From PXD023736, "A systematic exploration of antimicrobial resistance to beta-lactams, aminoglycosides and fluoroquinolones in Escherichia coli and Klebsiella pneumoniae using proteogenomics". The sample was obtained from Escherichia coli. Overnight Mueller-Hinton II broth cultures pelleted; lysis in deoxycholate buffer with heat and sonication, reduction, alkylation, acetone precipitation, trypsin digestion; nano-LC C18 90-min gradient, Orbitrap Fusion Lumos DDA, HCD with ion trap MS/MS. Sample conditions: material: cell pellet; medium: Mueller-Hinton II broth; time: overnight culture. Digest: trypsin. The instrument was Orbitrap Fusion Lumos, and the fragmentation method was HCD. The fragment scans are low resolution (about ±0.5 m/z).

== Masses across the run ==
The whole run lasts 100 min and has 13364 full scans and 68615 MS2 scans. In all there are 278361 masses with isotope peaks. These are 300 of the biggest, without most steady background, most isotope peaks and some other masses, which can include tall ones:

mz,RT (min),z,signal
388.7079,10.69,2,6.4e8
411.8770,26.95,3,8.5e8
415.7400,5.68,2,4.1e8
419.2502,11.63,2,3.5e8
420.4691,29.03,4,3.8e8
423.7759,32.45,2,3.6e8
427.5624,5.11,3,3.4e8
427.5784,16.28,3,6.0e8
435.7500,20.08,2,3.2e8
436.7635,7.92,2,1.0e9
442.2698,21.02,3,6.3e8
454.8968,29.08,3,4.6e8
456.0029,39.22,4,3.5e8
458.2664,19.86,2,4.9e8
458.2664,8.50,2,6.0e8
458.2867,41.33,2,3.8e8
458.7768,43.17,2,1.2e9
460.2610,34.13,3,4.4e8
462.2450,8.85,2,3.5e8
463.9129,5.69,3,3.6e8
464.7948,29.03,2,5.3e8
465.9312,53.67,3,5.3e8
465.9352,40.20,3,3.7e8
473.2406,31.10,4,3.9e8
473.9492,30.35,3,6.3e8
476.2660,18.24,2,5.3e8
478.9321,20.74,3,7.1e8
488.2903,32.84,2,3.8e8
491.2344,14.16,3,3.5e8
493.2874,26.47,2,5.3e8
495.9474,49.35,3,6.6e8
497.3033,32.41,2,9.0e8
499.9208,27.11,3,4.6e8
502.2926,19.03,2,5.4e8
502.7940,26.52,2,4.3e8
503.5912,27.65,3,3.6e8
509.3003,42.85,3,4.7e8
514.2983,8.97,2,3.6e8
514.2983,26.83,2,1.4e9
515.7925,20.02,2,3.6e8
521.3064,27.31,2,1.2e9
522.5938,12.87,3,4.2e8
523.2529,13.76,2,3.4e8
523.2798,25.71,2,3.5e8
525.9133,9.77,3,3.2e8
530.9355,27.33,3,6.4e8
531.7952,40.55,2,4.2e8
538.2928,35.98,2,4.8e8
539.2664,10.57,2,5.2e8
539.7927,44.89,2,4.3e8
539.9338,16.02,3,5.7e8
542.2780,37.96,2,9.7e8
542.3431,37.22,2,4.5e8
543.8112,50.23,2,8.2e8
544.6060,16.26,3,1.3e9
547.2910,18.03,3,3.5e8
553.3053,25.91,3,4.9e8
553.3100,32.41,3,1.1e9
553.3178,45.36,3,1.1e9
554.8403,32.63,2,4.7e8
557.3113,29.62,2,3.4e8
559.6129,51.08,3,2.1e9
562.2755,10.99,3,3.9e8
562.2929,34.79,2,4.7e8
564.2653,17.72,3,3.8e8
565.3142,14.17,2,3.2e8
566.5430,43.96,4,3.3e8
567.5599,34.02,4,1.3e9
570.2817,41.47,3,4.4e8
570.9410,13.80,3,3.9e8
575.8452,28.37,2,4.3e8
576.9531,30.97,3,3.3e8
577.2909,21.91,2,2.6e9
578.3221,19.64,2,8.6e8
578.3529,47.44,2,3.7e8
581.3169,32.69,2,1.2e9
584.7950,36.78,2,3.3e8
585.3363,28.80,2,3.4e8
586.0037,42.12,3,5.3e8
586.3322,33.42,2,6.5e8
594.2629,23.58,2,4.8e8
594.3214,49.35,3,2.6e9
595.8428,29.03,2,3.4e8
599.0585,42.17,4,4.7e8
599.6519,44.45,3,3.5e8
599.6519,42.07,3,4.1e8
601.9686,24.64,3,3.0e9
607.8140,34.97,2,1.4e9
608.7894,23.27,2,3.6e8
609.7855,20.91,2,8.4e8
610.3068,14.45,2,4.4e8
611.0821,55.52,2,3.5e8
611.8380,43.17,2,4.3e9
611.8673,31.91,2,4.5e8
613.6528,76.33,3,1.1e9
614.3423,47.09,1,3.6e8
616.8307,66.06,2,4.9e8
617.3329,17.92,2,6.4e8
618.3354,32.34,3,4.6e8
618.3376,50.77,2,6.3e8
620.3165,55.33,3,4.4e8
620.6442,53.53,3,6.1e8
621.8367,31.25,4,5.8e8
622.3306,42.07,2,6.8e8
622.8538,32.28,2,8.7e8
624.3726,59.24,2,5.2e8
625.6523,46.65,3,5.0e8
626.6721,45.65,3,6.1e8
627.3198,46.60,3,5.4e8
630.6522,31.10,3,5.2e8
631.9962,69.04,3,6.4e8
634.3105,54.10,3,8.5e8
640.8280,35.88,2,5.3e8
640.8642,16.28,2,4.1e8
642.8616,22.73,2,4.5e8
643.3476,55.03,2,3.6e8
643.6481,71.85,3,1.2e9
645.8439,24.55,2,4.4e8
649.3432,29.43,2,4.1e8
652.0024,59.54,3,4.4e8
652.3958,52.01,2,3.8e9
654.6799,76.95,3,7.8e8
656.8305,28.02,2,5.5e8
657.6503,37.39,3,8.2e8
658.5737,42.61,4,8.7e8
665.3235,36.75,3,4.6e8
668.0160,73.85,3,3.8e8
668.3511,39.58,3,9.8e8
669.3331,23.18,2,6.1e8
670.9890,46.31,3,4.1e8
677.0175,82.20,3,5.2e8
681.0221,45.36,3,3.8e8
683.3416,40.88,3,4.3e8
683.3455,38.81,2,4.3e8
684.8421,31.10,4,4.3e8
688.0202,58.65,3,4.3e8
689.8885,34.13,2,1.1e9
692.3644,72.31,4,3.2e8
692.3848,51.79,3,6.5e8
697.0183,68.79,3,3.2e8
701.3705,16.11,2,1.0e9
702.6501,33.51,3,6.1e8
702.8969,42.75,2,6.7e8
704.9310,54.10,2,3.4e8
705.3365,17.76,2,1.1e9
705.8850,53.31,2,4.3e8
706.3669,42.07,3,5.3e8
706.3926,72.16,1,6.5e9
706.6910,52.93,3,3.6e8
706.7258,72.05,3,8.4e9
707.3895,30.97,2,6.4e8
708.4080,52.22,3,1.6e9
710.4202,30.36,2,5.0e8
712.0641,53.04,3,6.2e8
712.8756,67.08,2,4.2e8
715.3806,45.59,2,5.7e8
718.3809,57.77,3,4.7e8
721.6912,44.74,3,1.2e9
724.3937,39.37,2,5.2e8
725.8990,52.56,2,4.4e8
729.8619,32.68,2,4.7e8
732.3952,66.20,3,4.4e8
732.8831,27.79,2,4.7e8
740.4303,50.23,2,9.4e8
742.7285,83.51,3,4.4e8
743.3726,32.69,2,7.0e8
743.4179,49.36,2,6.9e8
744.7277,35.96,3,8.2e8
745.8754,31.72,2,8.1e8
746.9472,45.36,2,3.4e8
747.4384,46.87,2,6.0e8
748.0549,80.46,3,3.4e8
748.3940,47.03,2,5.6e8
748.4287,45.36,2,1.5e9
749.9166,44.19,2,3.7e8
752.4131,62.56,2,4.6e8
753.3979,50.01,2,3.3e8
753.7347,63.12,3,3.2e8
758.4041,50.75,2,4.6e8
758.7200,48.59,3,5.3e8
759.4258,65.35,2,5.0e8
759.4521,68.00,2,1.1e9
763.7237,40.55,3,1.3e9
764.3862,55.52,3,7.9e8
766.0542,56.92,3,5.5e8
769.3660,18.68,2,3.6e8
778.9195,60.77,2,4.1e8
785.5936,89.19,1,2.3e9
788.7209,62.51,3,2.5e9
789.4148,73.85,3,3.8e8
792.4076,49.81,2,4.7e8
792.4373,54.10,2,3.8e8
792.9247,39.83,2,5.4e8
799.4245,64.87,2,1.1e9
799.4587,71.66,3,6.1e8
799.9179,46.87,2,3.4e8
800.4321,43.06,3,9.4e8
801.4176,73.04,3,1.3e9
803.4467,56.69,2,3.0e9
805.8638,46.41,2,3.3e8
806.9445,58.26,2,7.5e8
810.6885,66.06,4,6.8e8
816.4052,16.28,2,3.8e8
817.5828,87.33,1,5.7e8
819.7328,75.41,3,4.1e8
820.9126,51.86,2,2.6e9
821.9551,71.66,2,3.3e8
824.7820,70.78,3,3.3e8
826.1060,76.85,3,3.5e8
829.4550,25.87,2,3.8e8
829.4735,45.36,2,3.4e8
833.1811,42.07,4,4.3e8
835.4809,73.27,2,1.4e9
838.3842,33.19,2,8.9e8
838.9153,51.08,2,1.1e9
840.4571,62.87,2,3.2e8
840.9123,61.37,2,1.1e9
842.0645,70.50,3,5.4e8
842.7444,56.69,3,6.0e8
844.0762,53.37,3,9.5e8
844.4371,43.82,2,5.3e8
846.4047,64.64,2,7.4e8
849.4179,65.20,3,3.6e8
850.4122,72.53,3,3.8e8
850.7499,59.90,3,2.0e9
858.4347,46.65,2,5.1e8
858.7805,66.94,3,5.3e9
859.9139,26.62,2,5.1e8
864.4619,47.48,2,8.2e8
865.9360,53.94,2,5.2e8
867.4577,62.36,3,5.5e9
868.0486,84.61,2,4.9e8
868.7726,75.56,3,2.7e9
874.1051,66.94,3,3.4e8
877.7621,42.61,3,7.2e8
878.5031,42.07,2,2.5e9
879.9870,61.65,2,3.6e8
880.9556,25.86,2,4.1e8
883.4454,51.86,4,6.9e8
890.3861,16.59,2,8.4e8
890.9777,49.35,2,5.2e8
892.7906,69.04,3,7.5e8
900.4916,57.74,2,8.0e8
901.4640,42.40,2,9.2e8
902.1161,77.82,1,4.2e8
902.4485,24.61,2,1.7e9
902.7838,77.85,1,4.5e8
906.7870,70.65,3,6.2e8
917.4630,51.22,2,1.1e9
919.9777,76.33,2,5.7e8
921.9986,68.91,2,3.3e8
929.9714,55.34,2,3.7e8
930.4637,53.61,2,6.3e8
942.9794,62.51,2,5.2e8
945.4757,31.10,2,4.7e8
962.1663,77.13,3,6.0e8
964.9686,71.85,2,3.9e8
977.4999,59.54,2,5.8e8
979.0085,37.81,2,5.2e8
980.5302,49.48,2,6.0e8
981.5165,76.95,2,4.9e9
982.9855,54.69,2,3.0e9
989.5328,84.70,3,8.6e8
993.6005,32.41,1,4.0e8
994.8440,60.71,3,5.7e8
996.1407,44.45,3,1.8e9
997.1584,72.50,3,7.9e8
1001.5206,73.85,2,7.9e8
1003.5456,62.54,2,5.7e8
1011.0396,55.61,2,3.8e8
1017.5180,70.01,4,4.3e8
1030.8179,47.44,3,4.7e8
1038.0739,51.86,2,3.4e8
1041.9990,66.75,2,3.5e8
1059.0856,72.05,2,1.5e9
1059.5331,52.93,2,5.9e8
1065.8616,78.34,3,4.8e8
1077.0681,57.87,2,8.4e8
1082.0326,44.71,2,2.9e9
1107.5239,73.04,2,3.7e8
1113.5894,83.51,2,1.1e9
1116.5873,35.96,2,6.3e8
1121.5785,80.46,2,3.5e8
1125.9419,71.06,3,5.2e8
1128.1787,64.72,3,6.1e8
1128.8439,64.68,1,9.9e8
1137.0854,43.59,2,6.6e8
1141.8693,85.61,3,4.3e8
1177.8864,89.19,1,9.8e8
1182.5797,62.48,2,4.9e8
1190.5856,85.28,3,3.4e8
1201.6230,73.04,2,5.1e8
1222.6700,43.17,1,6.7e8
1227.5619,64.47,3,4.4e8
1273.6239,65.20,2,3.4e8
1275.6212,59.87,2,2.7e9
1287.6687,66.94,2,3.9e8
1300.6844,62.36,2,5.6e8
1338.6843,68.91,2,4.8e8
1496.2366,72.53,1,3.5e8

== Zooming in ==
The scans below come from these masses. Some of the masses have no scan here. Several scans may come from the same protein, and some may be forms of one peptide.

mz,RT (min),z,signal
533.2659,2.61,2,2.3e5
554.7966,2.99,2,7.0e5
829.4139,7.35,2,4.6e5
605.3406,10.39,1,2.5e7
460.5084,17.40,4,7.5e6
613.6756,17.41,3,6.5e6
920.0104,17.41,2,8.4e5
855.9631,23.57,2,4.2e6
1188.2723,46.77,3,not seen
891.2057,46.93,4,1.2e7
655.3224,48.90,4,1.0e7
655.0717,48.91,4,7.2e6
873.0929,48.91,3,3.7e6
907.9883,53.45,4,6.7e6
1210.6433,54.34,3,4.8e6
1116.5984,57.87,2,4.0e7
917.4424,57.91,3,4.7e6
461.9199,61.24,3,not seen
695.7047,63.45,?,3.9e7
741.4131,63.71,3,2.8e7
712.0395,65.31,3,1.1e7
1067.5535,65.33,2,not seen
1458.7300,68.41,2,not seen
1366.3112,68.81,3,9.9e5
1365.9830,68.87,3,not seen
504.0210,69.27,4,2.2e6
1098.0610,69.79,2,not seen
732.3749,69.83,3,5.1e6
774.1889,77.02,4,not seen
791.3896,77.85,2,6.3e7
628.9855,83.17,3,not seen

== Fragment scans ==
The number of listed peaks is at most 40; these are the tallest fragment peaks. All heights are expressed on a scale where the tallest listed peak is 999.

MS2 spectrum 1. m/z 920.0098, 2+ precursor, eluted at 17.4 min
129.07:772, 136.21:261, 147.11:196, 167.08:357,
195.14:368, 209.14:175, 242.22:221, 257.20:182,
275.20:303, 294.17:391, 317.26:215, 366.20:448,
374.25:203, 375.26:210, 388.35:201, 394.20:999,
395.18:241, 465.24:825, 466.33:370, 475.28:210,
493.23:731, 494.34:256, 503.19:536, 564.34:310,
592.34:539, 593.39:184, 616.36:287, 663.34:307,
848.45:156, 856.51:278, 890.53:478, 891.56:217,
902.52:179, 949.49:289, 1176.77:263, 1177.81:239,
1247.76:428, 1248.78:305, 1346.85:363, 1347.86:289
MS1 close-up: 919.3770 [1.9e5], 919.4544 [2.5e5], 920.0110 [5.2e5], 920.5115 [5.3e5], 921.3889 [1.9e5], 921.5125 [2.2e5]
Assignments:
147.11 y1
275.20 y2
388.35 y3
890.53 y7
1176.77 y10
1247.76 y11
1346.85 y12
394.20 b4
493.23 b5
592.34 b6
663.34 b7
848.45 b9
949.49 b10
129.07 y1-H2O
475.28 b5-H2O
366.20 a4
465.24 a5
564.34 a6
257.20 b3 or y2-H2O
136.21 imm Y
395.18 b4 isotope
494.34 b5 isotope
593.39 b6 isotope
891.56 y7 isotope
1177.81 y10 isotope
1248.78 y11 isotope
1347.86 y12 isotope
Best hit: AQGHVVAGQTPLYEIKK (0.99)
From: a variant or close relative of PTS system N-acetylglucosamine-specific EIICBA component (nagE, P09323)

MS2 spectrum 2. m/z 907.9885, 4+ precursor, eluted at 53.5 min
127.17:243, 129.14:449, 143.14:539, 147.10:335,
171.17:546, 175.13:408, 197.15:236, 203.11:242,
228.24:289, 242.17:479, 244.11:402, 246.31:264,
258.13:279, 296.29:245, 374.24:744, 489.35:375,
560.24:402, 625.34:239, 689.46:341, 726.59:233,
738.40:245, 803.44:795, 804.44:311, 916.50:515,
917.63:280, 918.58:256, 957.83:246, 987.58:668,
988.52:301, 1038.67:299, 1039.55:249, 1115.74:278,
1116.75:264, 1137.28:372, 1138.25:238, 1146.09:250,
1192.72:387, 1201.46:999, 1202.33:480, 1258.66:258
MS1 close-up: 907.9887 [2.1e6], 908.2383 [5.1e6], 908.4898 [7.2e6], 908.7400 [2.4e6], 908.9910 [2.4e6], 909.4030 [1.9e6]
Assignments:
147.10 y1
246.31 y2
374.24 y4
489.35 y5
560.24 y6
689.46 y7
803.44 y8
916.50 y9
987.58 y10
1115.74 y11
1146.09 y22++
171.17 b2
726.59 b15++
957.83 b19++
1137.28 b23++
1201.46 b24++
129.14 y1-H2O
143.14 a2
228.24 b3 or y2-H2O
804.44 y8 isotope
917.63 y9 isotope
988.52 y10 isotope
Best hit: VAGEALSRPVVSDGLVLIHTSNGQLQALNEADGAVK (0.99)
From: Outer membrane protein assembly factor BamB (bamB, P77774)

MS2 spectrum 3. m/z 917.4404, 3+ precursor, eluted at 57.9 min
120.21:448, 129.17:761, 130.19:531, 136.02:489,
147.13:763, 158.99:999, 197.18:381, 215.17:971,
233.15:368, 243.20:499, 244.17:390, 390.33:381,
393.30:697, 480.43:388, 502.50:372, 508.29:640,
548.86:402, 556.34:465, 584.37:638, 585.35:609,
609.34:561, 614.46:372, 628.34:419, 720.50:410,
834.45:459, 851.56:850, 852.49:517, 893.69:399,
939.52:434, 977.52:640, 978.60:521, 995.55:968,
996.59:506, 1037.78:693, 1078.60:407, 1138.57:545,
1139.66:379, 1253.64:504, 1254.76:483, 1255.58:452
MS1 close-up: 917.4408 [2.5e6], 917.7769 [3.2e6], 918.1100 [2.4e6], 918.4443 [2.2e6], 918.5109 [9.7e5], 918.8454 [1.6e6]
Assignments:
147.13 y1
393.30 y3
197.18 y3++
508.29 y4
609.34 y5
851.56 y7
1138.57 y9
1253.64 y10
243.20 b2
584.37 b5
995.55 b10
628.34 b12++
129.17 y1-H2O
215.17 a2
120.21 imm F
136.02 imm Y
158.99 imm W
852.49 y7 isotope
996.59 b10 isotope
1139.66 y9 isotope
Best hit: EIGFHPVGTGPYELDTWNQTDFVK (0.99)
From: Glutathione-binding protein GsiB (gsiB, Q8X6V9)

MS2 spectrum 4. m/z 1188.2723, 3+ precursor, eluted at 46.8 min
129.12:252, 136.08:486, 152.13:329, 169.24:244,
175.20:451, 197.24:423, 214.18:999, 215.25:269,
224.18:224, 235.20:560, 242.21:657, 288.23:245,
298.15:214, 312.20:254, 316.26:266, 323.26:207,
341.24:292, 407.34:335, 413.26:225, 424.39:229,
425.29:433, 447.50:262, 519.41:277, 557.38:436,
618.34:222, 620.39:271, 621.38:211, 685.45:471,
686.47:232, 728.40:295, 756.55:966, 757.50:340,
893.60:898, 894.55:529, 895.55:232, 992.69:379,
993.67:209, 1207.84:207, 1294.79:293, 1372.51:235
Assignments:
175.20 y1
288.23 y2
557.38 y5
685.45 y6
756.55 y7
893.60 y8
447.50 y8++
992.69 y9
1207.84 y11
1294.79 y12
1372.51 y26++
242.21 b2
341.24 b3
224.18 b2-H2O
323.26 b3-H2O
424.39 b4-H2O
425.29 b4-NH3
214.18 a2
136.08 imm Y
686.47 y6 isotope
757.50 y7 isotope
894.55 y8 isotope
993.67 y9 isotope
Best hit: QIVTLTYPHIGNVGTNDADEESSQVHAQGLVIR as its M+1 isotope (0.80) or other (0.20)
From: Carbamoyl phosphate synthase small chain (carA, P0A6F2), if the peptide is right

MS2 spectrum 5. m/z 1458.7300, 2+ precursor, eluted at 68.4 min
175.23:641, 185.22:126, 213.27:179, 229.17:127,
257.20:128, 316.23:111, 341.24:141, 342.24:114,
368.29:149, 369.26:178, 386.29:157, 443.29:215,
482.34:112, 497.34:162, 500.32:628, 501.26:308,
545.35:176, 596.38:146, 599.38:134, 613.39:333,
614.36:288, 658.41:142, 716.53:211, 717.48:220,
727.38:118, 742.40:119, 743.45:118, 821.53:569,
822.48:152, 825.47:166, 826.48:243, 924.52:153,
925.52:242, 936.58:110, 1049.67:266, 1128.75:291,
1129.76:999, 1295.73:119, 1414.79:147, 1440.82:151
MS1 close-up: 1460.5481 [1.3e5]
Assignments:
175.23 y1
545.35 y5
658.41 y6
821.53 y7
936.58 y8
1049.67 y9
1295.73 y11
213.27 b2
599.38 b6
727.38 b7
826.48 b8
229.17 y2-NH3
185.22 a2
443.29 a4
500.32 a5
822.48 y7 isotope
Best hit: LVEEGAQVSAGQPILEMDLDYLNANAR (0.99)
From: PTS system N-acetylglucosamine-specific EIICBA component (nagE, P09323)

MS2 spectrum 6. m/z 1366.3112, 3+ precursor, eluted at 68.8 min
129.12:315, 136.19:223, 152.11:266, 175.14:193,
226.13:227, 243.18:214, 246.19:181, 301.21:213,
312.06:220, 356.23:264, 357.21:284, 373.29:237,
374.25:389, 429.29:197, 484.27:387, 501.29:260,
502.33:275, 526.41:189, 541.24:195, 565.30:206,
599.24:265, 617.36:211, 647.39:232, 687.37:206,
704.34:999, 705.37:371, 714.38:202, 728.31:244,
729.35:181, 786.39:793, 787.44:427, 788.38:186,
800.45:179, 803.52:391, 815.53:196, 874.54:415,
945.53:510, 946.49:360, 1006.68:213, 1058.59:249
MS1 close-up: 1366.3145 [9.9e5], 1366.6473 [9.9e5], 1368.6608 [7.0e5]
Assignments:
374.25 y3
647.39 y6
704.34 y7
803.52 y8
874.54 y9
945.53 y10
1058.59 y11
373.29 b3
502.33 b4
617.36 b5
129.12 y1-H2O
243.18 y2-NH3
357.21 y3-NH3
687.37 y7-NH3
484.27 b4-H2O
599.24 b5-H2O
728.31 b6-H2O
356.23 b3-NH3 or y3-H2O
136.19 imm Y
705.37 y7 isotope
946.49 y10 isotope
Best hit: EDKEDEIVTEEANSNTEEGLNQLATNYIAAVGGTDNLK as its M+2 isotope (0.45) or EDKEDEIVTEEANSNTEEGLN(deam)QLATNYIAAVGGTDNLK as its M+1 isotope (0.10) or EDKEDEIVTEEANSN(deam)TEEGLNQLATNYIAAVGGTDNLK as its M+1 isotope (0.10) or EDKEDEIVTEEAN(deam)SNTEEGLNQLATNYIAAVGGTDNLK as its M+1 isotope (0.10) or other (0.25)
Either deamidation, or the instrument picked a heavier isotope.
From: a variant or close relative of PTS system N-acetylglucosamine-specific EIICBA component (nagE, P09323), if the peptide is right

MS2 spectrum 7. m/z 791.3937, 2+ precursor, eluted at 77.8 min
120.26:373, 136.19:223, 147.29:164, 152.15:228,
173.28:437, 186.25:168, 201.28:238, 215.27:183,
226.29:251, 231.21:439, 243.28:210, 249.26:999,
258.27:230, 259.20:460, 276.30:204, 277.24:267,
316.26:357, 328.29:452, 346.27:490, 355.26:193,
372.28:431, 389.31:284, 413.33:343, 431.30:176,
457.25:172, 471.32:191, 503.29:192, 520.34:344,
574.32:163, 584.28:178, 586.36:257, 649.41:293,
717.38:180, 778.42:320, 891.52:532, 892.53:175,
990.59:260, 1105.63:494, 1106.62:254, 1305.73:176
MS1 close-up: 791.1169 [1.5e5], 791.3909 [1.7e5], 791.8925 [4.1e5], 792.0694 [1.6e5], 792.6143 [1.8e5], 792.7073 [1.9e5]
Assignments:
147.29 y1
276.30 y2
389.31 y3
520.34 y4
649.41 y5
778.42 y6
891.52 y7
990.59 y8
1105.63 y9
1305.73 y11
277.24 b2
258.27 y2-H2O
372.28 y3-NH3
503.29 y4-NH3
259.20 b2-H2O
346.27 b3-H2O
574.32 b5-H2O
249.26 a2
120.26 imm F
892.53 y7 isotope
1106.62 y9 isotope
Best hit: EFSIDVLEEMLEK (0.99)
From: DNA-binding protein StpA (stpA, P0ACG2)

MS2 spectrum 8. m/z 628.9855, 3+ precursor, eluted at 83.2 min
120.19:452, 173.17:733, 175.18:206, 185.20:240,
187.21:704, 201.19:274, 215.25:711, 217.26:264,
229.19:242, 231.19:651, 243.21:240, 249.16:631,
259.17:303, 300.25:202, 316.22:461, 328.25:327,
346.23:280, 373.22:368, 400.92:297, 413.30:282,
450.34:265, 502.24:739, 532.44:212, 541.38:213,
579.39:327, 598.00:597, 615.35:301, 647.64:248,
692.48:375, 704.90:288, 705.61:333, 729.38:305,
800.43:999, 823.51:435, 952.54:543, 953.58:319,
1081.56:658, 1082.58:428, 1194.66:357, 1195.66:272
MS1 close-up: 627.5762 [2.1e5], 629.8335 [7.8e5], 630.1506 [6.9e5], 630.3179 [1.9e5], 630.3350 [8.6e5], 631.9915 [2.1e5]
Relative to scan 7, this peptide measures about 303.16 Da heavier. Moved by the same mass: that scan's y1 to 450.34 (y3 here), y2 to 579.39 (y4 here), y3 to 692.48 (y5 here), y4 to 823.51 (y6 here), y5 to 952.54 (y7 here).
Assignments:
175.18 y1
450.34 y3
579.39 y4
692.48 y5
823.51 y6
952.54 y7
1081.56 y8
541.38 y8++
1194.66 y9
598.00 y9++
647.64 y10++
704.90 y11++
259.17 b2-H2O
346.23 b3-H2O
249.16 a2
120.19 imm F
953.58 y7 isotope
1082.58 y8 isotope
1195.66 y9 isotope
Best hit: EFSIDVLEEMLEKFR (0.99)
From: DNA-binding protein StpA (stpA, P0ACG2)

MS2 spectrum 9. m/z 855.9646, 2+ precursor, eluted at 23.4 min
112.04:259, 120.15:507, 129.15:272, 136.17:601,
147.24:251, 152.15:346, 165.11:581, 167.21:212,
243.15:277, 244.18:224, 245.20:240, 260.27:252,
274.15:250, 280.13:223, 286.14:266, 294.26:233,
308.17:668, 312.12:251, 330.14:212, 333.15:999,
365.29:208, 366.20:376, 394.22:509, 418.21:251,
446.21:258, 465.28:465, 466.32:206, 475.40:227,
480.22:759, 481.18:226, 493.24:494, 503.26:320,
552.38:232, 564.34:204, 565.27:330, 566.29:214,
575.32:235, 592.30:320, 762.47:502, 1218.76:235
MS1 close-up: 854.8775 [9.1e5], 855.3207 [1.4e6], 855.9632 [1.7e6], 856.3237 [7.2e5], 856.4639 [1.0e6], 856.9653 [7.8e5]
Compared with scan 1, the neutral mass is about 128.09 Da lighter. The peaks in common include that scan's b4, b5, b6 and y1. Moved by the same mass: that scan's y3 to 260.27 (y2 here), y7 to 762.47 (y6 here), y12 to 1218.76 (y11 here).
Assignments:
147.24 y1
260.27 y2
552.38 y4
762.47 y6
1218.76 y11
394.22 b4
493.24 b5
592.30 b6
129.15 y1-H2O
243.15 y2-NH3
575.32 b6-NH3
366.20 a4
465.28 a5
564.34 a6
475.40 b10++ or b5-H2O
136.17 imm Y
Best hit: AQGHVVAGQTPLYEIK (0.90)
From: a variant or close relative of PTS system N-acetylglucosamine-specific EIICBA component (nagE, P09323)

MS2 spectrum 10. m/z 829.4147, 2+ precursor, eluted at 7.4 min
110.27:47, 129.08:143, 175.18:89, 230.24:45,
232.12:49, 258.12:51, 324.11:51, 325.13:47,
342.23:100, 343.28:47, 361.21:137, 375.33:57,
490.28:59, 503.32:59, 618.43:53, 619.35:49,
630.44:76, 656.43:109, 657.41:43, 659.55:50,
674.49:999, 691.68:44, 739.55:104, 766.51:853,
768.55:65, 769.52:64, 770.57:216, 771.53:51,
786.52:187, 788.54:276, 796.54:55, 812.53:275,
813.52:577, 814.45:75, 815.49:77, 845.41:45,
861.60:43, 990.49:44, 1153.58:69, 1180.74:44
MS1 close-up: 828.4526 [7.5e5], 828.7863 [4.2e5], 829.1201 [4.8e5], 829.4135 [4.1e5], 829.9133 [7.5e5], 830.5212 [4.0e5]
Assignments:
375.33 y3
490.28 y4
618.43 y5
342.23 b3
129.08 y1-H2O
258.12 y2-H2O
796.54 y7-H2O
324.11 b3-H2O
110.27 imm H
Best hit: FGHHGGNHPVKDVEK (0.90)
From: Carbamoyl phosphate synthase small chain (carA, P0A6F2)

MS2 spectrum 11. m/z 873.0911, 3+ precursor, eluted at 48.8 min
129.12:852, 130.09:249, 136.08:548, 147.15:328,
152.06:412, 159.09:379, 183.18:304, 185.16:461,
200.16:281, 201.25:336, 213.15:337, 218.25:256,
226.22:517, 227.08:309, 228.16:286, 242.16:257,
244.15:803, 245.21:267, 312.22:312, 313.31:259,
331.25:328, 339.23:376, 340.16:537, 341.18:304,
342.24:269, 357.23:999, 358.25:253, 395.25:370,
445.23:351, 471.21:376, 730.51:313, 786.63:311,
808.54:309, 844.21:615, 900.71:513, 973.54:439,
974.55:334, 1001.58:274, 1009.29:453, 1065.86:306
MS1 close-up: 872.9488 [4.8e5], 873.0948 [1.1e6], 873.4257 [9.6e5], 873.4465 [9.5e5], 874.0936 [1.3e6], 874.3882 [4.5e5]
Assignments:
147.15 y1
218.25 y2
331.25 y3
445.23 y4
730.51 y11++
973.54 y16++
1009.29 y17++
1065.86 y18++
244.15 b2
357.23 b3
129.12 y1-H2O
200.16 y2-H2O
339.23 b3-H2O
340.16 b3-NH3
136.08 imm Y
159.09 imm W
358.25 b3 isotope
Best hit: QDLMLAGVIC(cam)GNRYEEHWNLAK (0.90)
From: Phenylalanine--tRNA ligase beta subunit (pheT, P07395)

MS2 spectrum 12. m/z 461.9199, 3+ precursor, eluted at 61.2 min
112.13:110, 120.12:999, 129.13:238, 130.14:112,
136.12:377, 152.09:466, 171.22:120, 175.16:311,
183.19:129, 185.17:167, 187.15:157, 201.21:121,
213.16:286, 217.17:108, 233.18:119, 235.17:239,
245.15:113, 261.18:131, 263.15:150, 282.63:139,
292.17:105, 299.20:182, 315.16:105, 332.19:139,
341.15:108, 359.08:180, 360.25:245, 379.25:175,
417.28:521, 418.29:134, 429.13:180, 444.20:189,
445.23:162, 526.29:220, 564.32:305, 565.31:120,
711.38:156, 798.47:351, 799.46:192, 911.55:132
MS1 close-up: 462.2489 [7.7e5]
Assignments:
175.16 y1
152.09 y2++
360.25 y3
417.28 y4
564.32 y5
282.63 y5++
711.38 y6
798.47 y7
911.55 y8
183.19 a2
120.12 imm F
418.29 y4 isotope
565.31 y5 isotope
799.46 y7 isotope
Best hit: LPDFLSFFGGKR (0.99)
From: PTS system N-acetylglucosamine-specific EIICBA component (nagE, P09323)

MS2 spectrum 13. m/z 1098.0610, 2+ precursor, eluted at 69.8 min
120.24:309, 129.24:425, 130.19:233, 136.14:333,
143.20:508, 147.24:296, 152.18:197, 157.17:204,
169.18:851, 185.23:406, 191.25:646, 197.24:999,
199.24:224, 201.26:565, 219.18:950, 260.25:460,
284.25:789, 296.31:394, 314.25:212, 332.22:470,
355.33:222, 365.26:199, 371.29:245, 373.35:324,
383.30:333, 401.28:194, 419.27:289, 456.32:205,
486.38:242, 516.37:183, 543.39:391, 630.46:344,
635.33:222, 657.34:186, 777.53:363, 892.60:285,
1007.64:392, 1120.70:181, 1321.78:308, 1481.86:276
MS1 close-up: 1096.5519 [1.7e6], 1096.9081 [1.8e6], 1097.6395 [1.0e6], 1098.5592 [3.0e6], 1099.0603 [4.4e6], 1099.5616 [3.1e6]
Assignments:
147.24 y1
260.25 y2
373.35 y3
486.38 y4
543.39 y5
630.46 y6
777.53 y7
892.60 y8
1007.64 y9
1120.70 y10
1321.78 y12
1481.86 y13
219.18 b2
332.22 b3
419.27 b4
516.37 b5
129.24 y1-H2O
355.33 y3-H2O
314.25 b3-H2O
401.28 b4-H2O
191.25 a2
120.24 imm F
Best hit: SMISPVVC(cam)SNIDDFSGLIIK (0.99)
From: PTS system N-acetylglucosamine-specific EIICBA component (nagE, P09323)

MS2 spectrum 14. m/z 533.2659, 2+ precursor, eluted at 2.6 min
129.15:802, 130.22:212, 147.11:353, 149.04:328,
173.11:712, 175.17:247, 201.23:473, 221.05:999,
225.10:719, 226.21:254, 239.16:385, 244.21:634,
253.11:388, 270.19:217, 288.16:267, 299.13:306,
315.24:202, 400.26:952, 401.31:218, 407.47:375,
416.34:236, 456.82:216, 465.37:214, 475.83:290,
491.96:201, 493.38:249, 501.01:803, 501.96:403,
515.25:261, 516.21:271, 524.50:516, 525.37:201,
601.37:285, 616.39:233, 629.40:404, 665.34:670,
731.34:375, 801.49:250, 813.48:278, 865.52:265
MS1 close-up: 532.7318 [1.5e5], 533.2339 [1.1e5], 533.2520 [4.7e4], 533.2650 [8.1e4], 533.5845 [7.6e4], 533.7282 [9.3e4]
Assignments:
147.11 y1
493.38 y4
665.34 y6
865.52 y8
201.23 b2
288.16 b3
129.15 y1-H2O
270.19 b3-H2O
173.11 a2
524.50 precursor-H2O++
Best hit: AESIGDAM(ox)KK (0.99)
From: PTS system N-acetylglucosamine-specific EIICBA component (nagE, P09323)

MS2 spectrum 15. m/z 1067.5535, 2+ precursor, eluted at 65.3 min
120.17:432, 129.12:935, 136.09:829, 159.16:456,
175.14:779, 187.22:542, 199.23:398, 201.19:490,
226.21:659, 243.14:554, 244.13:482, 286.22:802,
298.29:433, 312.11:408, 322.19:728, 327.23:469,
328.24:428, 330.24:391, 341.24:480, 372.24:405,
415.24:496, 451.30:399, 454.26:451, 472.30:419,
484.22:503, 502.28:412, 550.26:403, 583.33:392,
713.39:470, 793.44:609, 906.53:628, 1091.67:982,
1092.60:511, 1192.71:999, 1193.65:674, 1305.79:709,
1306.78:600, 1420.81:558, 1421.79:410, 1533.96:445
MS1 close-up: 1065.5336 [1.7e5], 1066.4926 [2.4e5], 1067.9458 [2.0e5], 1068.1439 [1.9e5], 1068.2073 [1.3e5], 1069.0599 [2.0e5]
Assignments:
175.14 y1
322.19 y2
451.30 y3
550.26 y4
793.44 y6
906.53 y7
1091.67 y9
1192.71 y10
1305.79 y11
1420.81 y12
1533.96 y13
286.22 b3
415.24 b4
502.28 b5
484.22 b5-H2O
583.33 b6-H2O
120.17 imm F
1092.60 y9 isotope
1193.65 y10 isotope
1306.78 y11 isotope
1421.79 y12 isotope
Best hit: GDLESVLDLTGKLNEVEFR (0.99)
From: Phenylalanine--tRNA ligase beta subunit (pheT, P07395)

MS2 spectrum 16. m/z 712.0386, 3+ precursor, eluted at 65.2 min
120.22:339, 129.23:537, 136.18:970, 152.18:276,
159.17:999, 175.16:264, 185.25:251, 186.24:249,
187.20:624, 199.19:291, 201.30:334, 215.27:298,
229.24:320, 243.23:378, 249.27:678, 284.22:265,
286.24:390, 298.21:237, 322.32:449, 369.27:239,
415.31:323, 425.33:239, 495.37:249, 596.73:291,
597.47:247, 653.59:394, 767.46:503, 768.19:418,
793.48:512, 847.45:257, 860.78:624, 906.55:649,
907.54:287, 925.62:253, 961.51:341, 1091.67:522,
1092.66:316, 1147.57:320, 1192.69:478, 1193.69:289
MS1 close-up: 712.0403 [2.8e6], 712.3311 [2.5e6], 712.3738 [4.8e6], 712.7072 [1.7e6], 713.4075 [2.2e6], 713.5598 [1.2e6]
The same neutral mass as scan 15, at another charge and at about the same time. Shared peaks include that scan's b3, b4, y1, y2, y6, y7, y9 and y10.
Assignments:
175.16 y1
322.32 y2
793.48 y6
906.55 y7
1091.67 y9
1192.69 y10
596.73 y10++
653.59 y11++
767.46 y13++
860.78 y15++
286.24 b3
415.31 b4
120.22 imm F
907.54 y7 isotope
1092.66 y9 isotope
1193.69 y10 isotope
Best hit: GDLESVLDLTGKLNEVEFR (0.99)
From: Phenylalanine--tRNA ligase beta subunit (pheT, P07395)

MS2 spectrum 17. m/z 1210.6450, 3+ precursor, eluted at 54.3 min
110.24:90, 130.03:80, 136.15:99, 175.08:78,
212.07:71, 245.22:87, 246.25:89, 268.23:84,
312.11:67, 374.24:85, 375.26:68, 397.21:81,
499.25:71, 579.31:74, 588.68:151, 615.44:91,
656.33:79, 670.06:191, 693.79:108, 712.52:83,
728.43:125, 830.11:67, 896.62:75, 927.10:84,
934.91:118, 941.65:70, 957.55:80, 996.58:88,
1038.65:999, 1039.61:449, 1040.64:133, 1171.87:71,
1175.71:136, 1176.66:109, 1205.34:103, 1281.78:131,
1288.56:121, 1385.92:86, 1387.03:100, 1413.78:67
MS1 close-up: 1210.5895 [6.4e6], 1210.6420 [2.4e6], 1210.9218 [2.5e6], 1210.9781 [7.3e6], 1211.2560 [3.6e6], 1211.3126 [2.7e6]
Assignments:
246.25 y2
374.24 y4
245.22 y5++
1413.78 y14
656.33 y19+++
1281.78 b13
670.06 b14++
957.55 b19++
130.03 y1-NH3
110.24 imm H
Best hit: VAGEALSRPVVSDGLVLIHTSN(deam)GQLQALNEADGAVK (0.30) or other (0.70)
From: Outer membrane protein assembly factor BamB (bamB, P77774), if the peptide is right

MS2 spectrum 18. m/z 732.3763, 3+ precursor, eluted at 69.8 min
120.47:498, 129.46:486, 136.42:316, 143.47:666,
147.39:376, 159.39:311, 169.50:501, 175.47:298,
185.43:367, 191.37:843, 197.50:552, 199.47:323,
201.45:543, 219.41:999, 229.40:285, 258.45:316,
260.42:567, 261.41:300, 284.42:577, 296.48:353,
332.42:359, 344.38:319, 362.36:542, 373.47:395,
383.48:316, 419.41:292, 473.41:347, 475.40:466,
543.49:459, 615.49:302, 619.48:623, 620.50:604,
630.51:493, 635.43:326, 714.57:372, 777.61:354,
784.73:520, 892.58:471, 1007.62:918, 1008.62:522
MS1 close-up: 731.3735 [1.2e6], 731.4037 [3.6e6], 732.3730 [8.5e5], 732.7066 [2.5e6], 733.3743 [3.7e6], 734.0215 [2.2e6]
Same neutral mass as scan 13, at another charge and at about the same time. The peaks in common include that scan's y1, y2, y3, y5, y6, y7, y8 and y9.
Assignments:
147.39 y1
260.42 y2
373.47 y3
543.49 y5
630.51 y6
777.61 y7
892.58 y8
1007.62 y9
219.41 b2
332.42 b3
419.41 b4
615.49 b6
714.57 b7
191.37 a2
120.47 imm F
1008.62 y9 isotope
Best hit: SMISPVVC(cam)SNIDDFSGLIIK (0.99)
From: PTS system N-acetylglucosamine-specific EIICBA component (nagE, P09323)

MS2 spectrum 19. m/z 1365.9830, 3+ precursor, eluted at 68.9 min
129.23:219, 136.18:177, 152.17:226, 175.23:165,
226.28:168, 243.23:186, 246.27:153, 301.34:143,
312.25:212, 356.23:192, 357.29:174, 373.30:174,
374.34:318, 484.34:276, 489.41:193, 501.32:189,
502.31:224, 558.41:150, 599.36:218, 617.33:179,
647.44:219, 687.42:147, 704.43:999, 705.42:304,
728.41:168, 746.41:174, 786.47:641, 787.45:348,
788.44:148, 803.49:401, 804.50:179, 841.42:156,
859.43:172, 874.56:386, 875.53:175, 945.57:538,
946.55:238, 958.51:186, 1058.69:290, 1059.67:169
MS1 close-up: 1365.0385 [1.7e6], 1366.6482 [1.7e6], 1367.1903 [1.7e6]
Assignments:
374.34 y3
489.41 y4
647.44 y6
704.43 y7
803.49 y8
874.56 y9
945.57 y10
1058.69 y11
373.30 b3
502.31 b4
617.33 b5
746.41 b6
859.43 b7
958.51 b8
129.23 y1-H2O
243.23 y2-NH3
687.42 y7-NH3
484.34 b4-H2O
599.36 b5-H2O
728.41 b6-H2O
841.42 b7-H2O
356.23 b3-NH3 or y3-H2O
786.47 y8-NH3 or b14-H2O++
136.18 imm Y
705.42 y7 isotope
804.50 y8 isotope
875.53 y9 isotope
946.55 y10 isotope
1059.67 y11 isotope
Best hit: EDKEDEIVTEEANSNTEEGLNQLATNYIAAVGGTDNLK as its M+1 isotope (0.75) or other (0.25)
From: a variant or close relative of PTS system N-acetylglucosamine-specific EIICBA component (nagE, P09323), if the peptide is right

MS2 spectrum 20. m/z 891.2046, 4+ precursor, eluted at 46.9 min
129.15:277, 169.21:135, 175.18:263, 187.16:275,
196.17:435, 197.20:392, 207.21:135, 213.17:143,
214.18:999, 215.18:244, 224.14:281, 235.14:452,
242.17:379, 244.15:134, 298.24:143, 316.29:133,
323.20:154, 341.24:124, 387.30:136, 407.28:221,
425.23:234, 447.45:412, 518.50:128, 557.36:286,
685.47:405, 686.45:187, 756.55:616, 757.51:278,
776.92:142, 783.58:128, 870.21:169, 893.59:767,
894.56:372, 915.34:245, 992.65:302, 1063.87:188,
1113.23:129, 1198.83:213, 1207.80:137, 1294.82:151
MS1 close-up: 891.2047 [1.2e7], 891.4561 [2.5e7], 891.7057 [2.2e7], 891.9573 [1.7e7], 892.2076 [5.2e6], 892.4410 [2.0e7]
Assignments:
175.18 y1
387.30 y3
557.36 y5
685.47 y6
756.55 y7
893.59 y8
447.45 y8++
992.65 y9
1207.80 y11
1294.82 y12
776.92 y14++
870.21 y16++
1063.87 y20++
1113.23 y21++
1198.83 y23++
915.34 y26+++
242.17 b2
341.24 b3
224.14 b2-H2O
323.20 b3-H2O
425.23 b4-NH3
214.18 a2
686.45 y6 isotope
757.51 y7 isotope
894.56 y8 isotope
Best hit: QIVTLTYPHIGNVGTNDADEESSQVHAQGLVIR (0.99)
From: Carbamoyl phosphate synthase small chain (carA, P0A6F2)

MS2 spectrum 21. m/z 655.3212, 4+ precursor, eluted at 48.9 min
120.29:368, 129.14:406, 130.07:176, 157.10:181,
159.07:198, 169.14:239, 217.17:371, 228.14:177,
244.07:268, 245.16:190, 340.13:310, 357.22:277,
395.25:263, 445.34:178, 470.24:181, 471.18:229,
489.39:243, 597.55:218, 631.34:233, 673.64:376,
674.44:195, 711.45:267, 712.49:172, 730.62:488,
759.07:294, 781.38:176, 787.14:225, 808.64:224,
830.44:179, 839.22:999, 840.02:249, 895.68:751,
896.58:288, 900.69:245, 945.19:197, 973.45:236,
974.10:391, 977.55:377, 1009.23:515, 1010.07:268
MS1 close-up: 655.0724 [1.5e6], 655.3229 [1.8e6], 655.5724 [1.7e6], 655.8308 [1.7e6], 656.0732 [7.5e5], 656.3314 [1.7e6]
Assignments:
445.34 y4
631.34 y5
730.62 y11++
759.07 y12++
839.22 y13++
895.68 y14++
597.55 y14+++
945.19 y15++
973.45 y16++
1009.23 y17++
244.07 b2
357.22 b3
129.14 y1-H2O
340.13 b3-NH3
470.24 b4-H2O
471.18 b4-NH3 or b9++
159.07 imm W
Best hit: QDLMLAGVIC(cam)GNRYEEHWNLAK as its M+1 isotope (0.65) or QDLMLAGVIC(cam)GN(deam)RYEEHWNLAK (0.15) or other (0.20)
From: Phenylalanine--tRNA ligase beta subunit (pheT, P07395), if the peptide is right

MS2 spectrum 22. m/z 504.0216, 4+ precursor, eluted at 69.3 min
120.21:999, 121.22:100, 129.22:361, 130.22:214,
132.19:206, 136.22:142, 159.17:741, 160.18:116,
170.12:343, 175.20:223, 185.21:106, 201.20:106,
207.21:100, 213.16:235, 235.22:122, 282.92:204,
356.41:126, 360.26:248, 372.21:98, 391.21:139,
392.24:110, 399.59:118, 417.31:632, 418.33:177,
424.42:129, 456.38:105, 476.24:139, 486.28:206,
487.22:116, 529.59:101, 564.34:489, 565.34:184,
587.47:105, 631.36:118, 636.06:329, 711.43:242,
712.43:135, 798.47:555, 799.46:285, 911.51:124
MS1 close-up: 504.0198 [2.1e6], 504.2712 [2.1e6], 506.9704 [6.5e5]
Against scan 12, this peptide measures about 629.32 Da heavier. Shared peaks include scan 12's y1, y3, y4, y5, y5++, y6, y7 and y8.
Assignments:
175.20 y1
360.26 y3
417.31 y4
564.34 y5
282.92 y5++
711.43 y6
356.41 y6++
798.47 y7
911.51 y8
456.38 y8++
587.47 y10++
636.06 y11++
424.42 y11+++
372.21 b6++
120.21 imm F
159.17 imm W
418.33 y4 isotope
565.34 y5 isotope
712.43 y6 isotope
799.46 y7 isotope
Best hit: WSDIKLPDFLSFFGGKR (0.99)
From: PTS system N-acetylglucosamine-specific EIICBA component (nagE, P09323)

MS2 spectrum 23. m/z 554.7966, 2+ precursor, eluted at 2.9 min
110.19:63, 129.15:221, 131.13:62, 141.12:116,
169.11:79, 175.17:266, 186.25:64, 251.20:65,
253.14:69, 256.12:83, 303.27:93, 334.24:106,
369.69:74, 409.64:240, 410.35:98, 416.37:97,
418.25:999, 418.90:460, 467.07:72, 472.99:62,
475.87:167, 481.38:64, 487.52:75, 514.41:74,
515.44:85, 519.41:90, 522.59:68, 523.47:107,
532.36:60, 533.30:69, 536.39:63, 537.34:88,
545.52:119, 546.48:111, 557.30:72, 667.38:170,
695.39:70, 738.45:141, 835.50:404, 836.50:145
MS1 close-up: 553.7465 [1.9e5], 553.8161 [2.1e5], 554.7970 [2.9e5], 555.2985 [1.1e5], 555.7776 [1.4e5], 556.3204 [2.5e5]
Assignments:
175.17 y1
303.27 y2
416.37 y3
667.38 y5
334.24 y5++
738.45 y6
369.69 y6++
835.50 y7
418.25 y7++
475.87 y8++
519.41 y9++
536.39 y4-NH3
141.12 b2-H2O
256.12 b3-H2O
131.13 a2
110.19 imm H
836.50 y7 isotope
Best hit: ASDPANHLKR (0.99)
From: Glutathione-binding protein GsiB (gsiB, Q8X6V9)

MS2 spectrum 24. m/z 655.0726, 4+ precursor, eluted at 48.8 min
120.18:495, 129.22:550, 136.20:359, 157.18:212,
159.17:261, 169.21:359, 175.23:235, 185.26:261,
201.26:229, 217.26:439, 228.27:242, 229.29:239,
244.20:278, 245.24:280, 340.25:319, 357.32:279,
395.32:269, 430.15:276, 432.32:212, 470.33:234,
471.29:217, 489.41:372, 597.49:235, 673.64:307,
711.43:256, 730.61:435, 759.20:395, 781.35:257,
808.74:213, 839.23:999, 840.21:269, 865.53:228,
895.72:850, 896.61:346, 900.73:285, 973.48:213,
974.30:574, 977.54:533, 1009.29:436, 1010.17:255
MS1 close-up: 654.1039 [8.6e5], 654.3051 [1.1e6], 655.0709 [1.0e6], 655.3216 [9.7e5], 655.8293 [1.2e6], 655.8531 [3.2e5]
The same neutral mass as scan 11, at another charge and at about the same time. The peaks in common include scan 11's b2, b3, y11++, y16++ and y17++.
Assignments:
730.61 y11++
759.20 y12++
839.23 y13++
895.72 y14++
597.49 y14+++
973.48 y16++
1009.29 y17++
244.20 b2
357.32 b3
129.22 y1-H2O
470.33 b4-H2O
711.43 b7-H2O
136.20 imm Y
159.17 imm W
Best hit: QDLMLAGVIC(cam)GNRYEEHWNLAK (0.90)
From: Phenylalanine--tRNA ligase beta subunit (pheT, P07395)

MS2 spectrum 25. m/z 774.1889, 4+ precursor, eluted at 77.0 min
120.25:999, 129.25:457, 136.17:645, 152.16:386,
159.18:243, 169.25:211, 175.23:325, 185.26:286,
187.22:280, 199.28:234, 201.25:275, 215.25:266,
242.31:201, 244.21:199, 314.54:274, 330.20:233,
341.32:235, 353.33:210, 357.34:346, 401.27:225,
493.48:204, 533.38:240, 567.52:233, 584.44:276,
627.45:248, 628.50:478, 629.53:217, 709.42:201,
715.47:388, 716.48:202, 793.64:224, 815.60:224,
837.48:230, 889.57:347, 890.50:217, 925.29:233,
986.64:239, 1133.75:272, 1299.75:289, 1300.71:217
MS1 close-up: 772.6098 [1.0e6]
Assignments:
628.50 y6
715.47 y7
1299.75 y13
837.48 y24+++
215.25 b2
584.44 b5
341.32 b6++
986.64 b9
567.52 b10++
129.25 y1-H2O
187.22 a2
120.25 imm F
629.53 y6 isotope
716.48 y7 isotope
1300.71 y13 isotope
Best hit: ITLKQPFSAFINILAHPATAMISPAALEK (0.90)
From: Glutathione-binding protein GsiB (gsiB, Q8X6V9)

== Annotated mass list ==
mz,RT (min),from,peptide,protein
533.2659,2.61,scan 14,AESIGDAM(ox)KK,nagE
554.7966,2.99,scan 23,ASDPANHLKR,gsiB
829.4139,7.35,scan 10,FGHHGGNHPVKDVEK,carA
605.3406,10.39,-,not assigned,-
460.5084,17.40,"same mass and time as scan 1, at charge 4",AQGHVVAGQTPLYEIKK,a variant or close relative of nagE
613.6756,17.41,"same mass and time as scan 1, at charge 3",AQGHVVAGQTPLYEIKK,a variant or close relative of nagE
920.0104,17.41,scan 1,AQGHVVAGQTPLYEIKK,a variant or close relative of nagE
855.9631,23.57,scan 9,AQGHVVAGQTPLYEIK,a variant or close relative of nagE
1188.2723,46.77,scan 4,QIVTLTYPHIGNVGTNDADEESSQVHAQGLVIR as its M+1 isotope (uncertain),"carA, if the peptide is right"
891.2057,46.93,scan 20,QIVTLTYPHIGNVGTNDADEESSQVHAQGLVIR,carA
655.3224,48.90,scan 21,QDLMLAGVIC(cam)GNRYEEHWNLAK as its M+1 isotope (uncertain),"pheT, if the peptide is right"
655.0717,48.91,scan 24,QDLMLAGVIC(cam)GNRYEEHWNLAK,pheT
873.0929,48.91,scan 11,QDLMLAGVIC(cam)GNRYEEHWNLAK,pheT
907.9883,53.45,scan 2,VAGEALSRPVVSDGLVLIHTSNGQLQALNEADGAVK,bamB
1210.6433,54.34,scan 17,VAGEALSRPVVSDGLVLIHTSN(deam)GQLQALNEADGAVK (only a guess),"bamB, if the peptide is right"
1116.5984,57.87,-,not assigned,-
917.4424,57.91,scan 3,EIGFHPVGTGPYELDTWNQTDFVK,gsiB
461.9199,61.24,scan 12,LPDFLSFFGGKR,nagE
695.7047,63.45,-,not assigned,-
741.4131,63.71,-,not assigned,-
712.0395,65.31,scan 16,GDLESVLDLTGKLNEVEFR,pheT
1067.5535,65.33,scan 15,GDLESVLDLTGKLNEVEFR,pheT
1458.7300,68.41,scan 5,LVEEGAQVSAGQPILEMDLDYLNANAR,nagE
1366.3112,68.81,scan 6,EDKEDEIVTEEANSNTEEGLNQLATNYIAAVGGTDNLK as its M+2 isotope (only a guess),"a variant or close relative of nagE, if the peptide is right"
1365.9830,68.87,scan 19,EDKEDEIVTEEANSNTEEGLNQLATNYIAAVGGTDNLK as its M+1 isotope (uncertain),"a variant or close relative of nagE, if the peptide is right"
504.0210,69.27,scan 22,WSDIKLPDFLSFFGGKR,nagE
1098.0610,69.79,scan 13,SMISPVVC(cam)SNIDDFSGLIIK,nagE
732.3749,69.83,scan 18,SMISPVVC(cam)SNIDDFSGLIIK,nagE
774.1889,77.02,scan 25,ITLKQPFSAFINILAHPATAMISPAALEK,gsiB
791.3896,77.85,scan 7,EFSIDVLEEMLEK,stpA
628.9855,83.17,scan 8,EFSIDVLEEMLEKFR,stpA

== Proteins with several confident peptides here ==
- Scans 1, 5, 9, 12, 13, 14, 18 and 22: 7 peptides of PTS system N-acetylglucosamine-specific EIICBA component (nagE, P09323) or of its close relatives. Scans 6 and 19 may belong here too.
- Scans 3, 23 and 25: 3 peptides of Glutathione-binding protein GsiB (gsiB, Q8X6V9). These scans cover residues 116-125, 145-173 and 177-200 of its 512 residues.
- Scans 7 and 8: 2 peptides of DNA-binding protein StpA (stpA, P0ACG2). These scans cover residues 20-34 of its 134 residues.
- Scans 10 and 20: 2 peptides of Carbamoyl phosphate synthase small chain (carA, P0A6F2). These scans cover residues 51-83 and 288-302 of its 382 residues. Scan 4 may belong here too.
- Scans 11, 15, 16 and 24: 2 peptides of Phenylalanine--tRNA ligase beta subunit (pheT, P07395). These scans cover residues 588-609 and 619-637 of its 795 residues. Scan 21 may belong here too.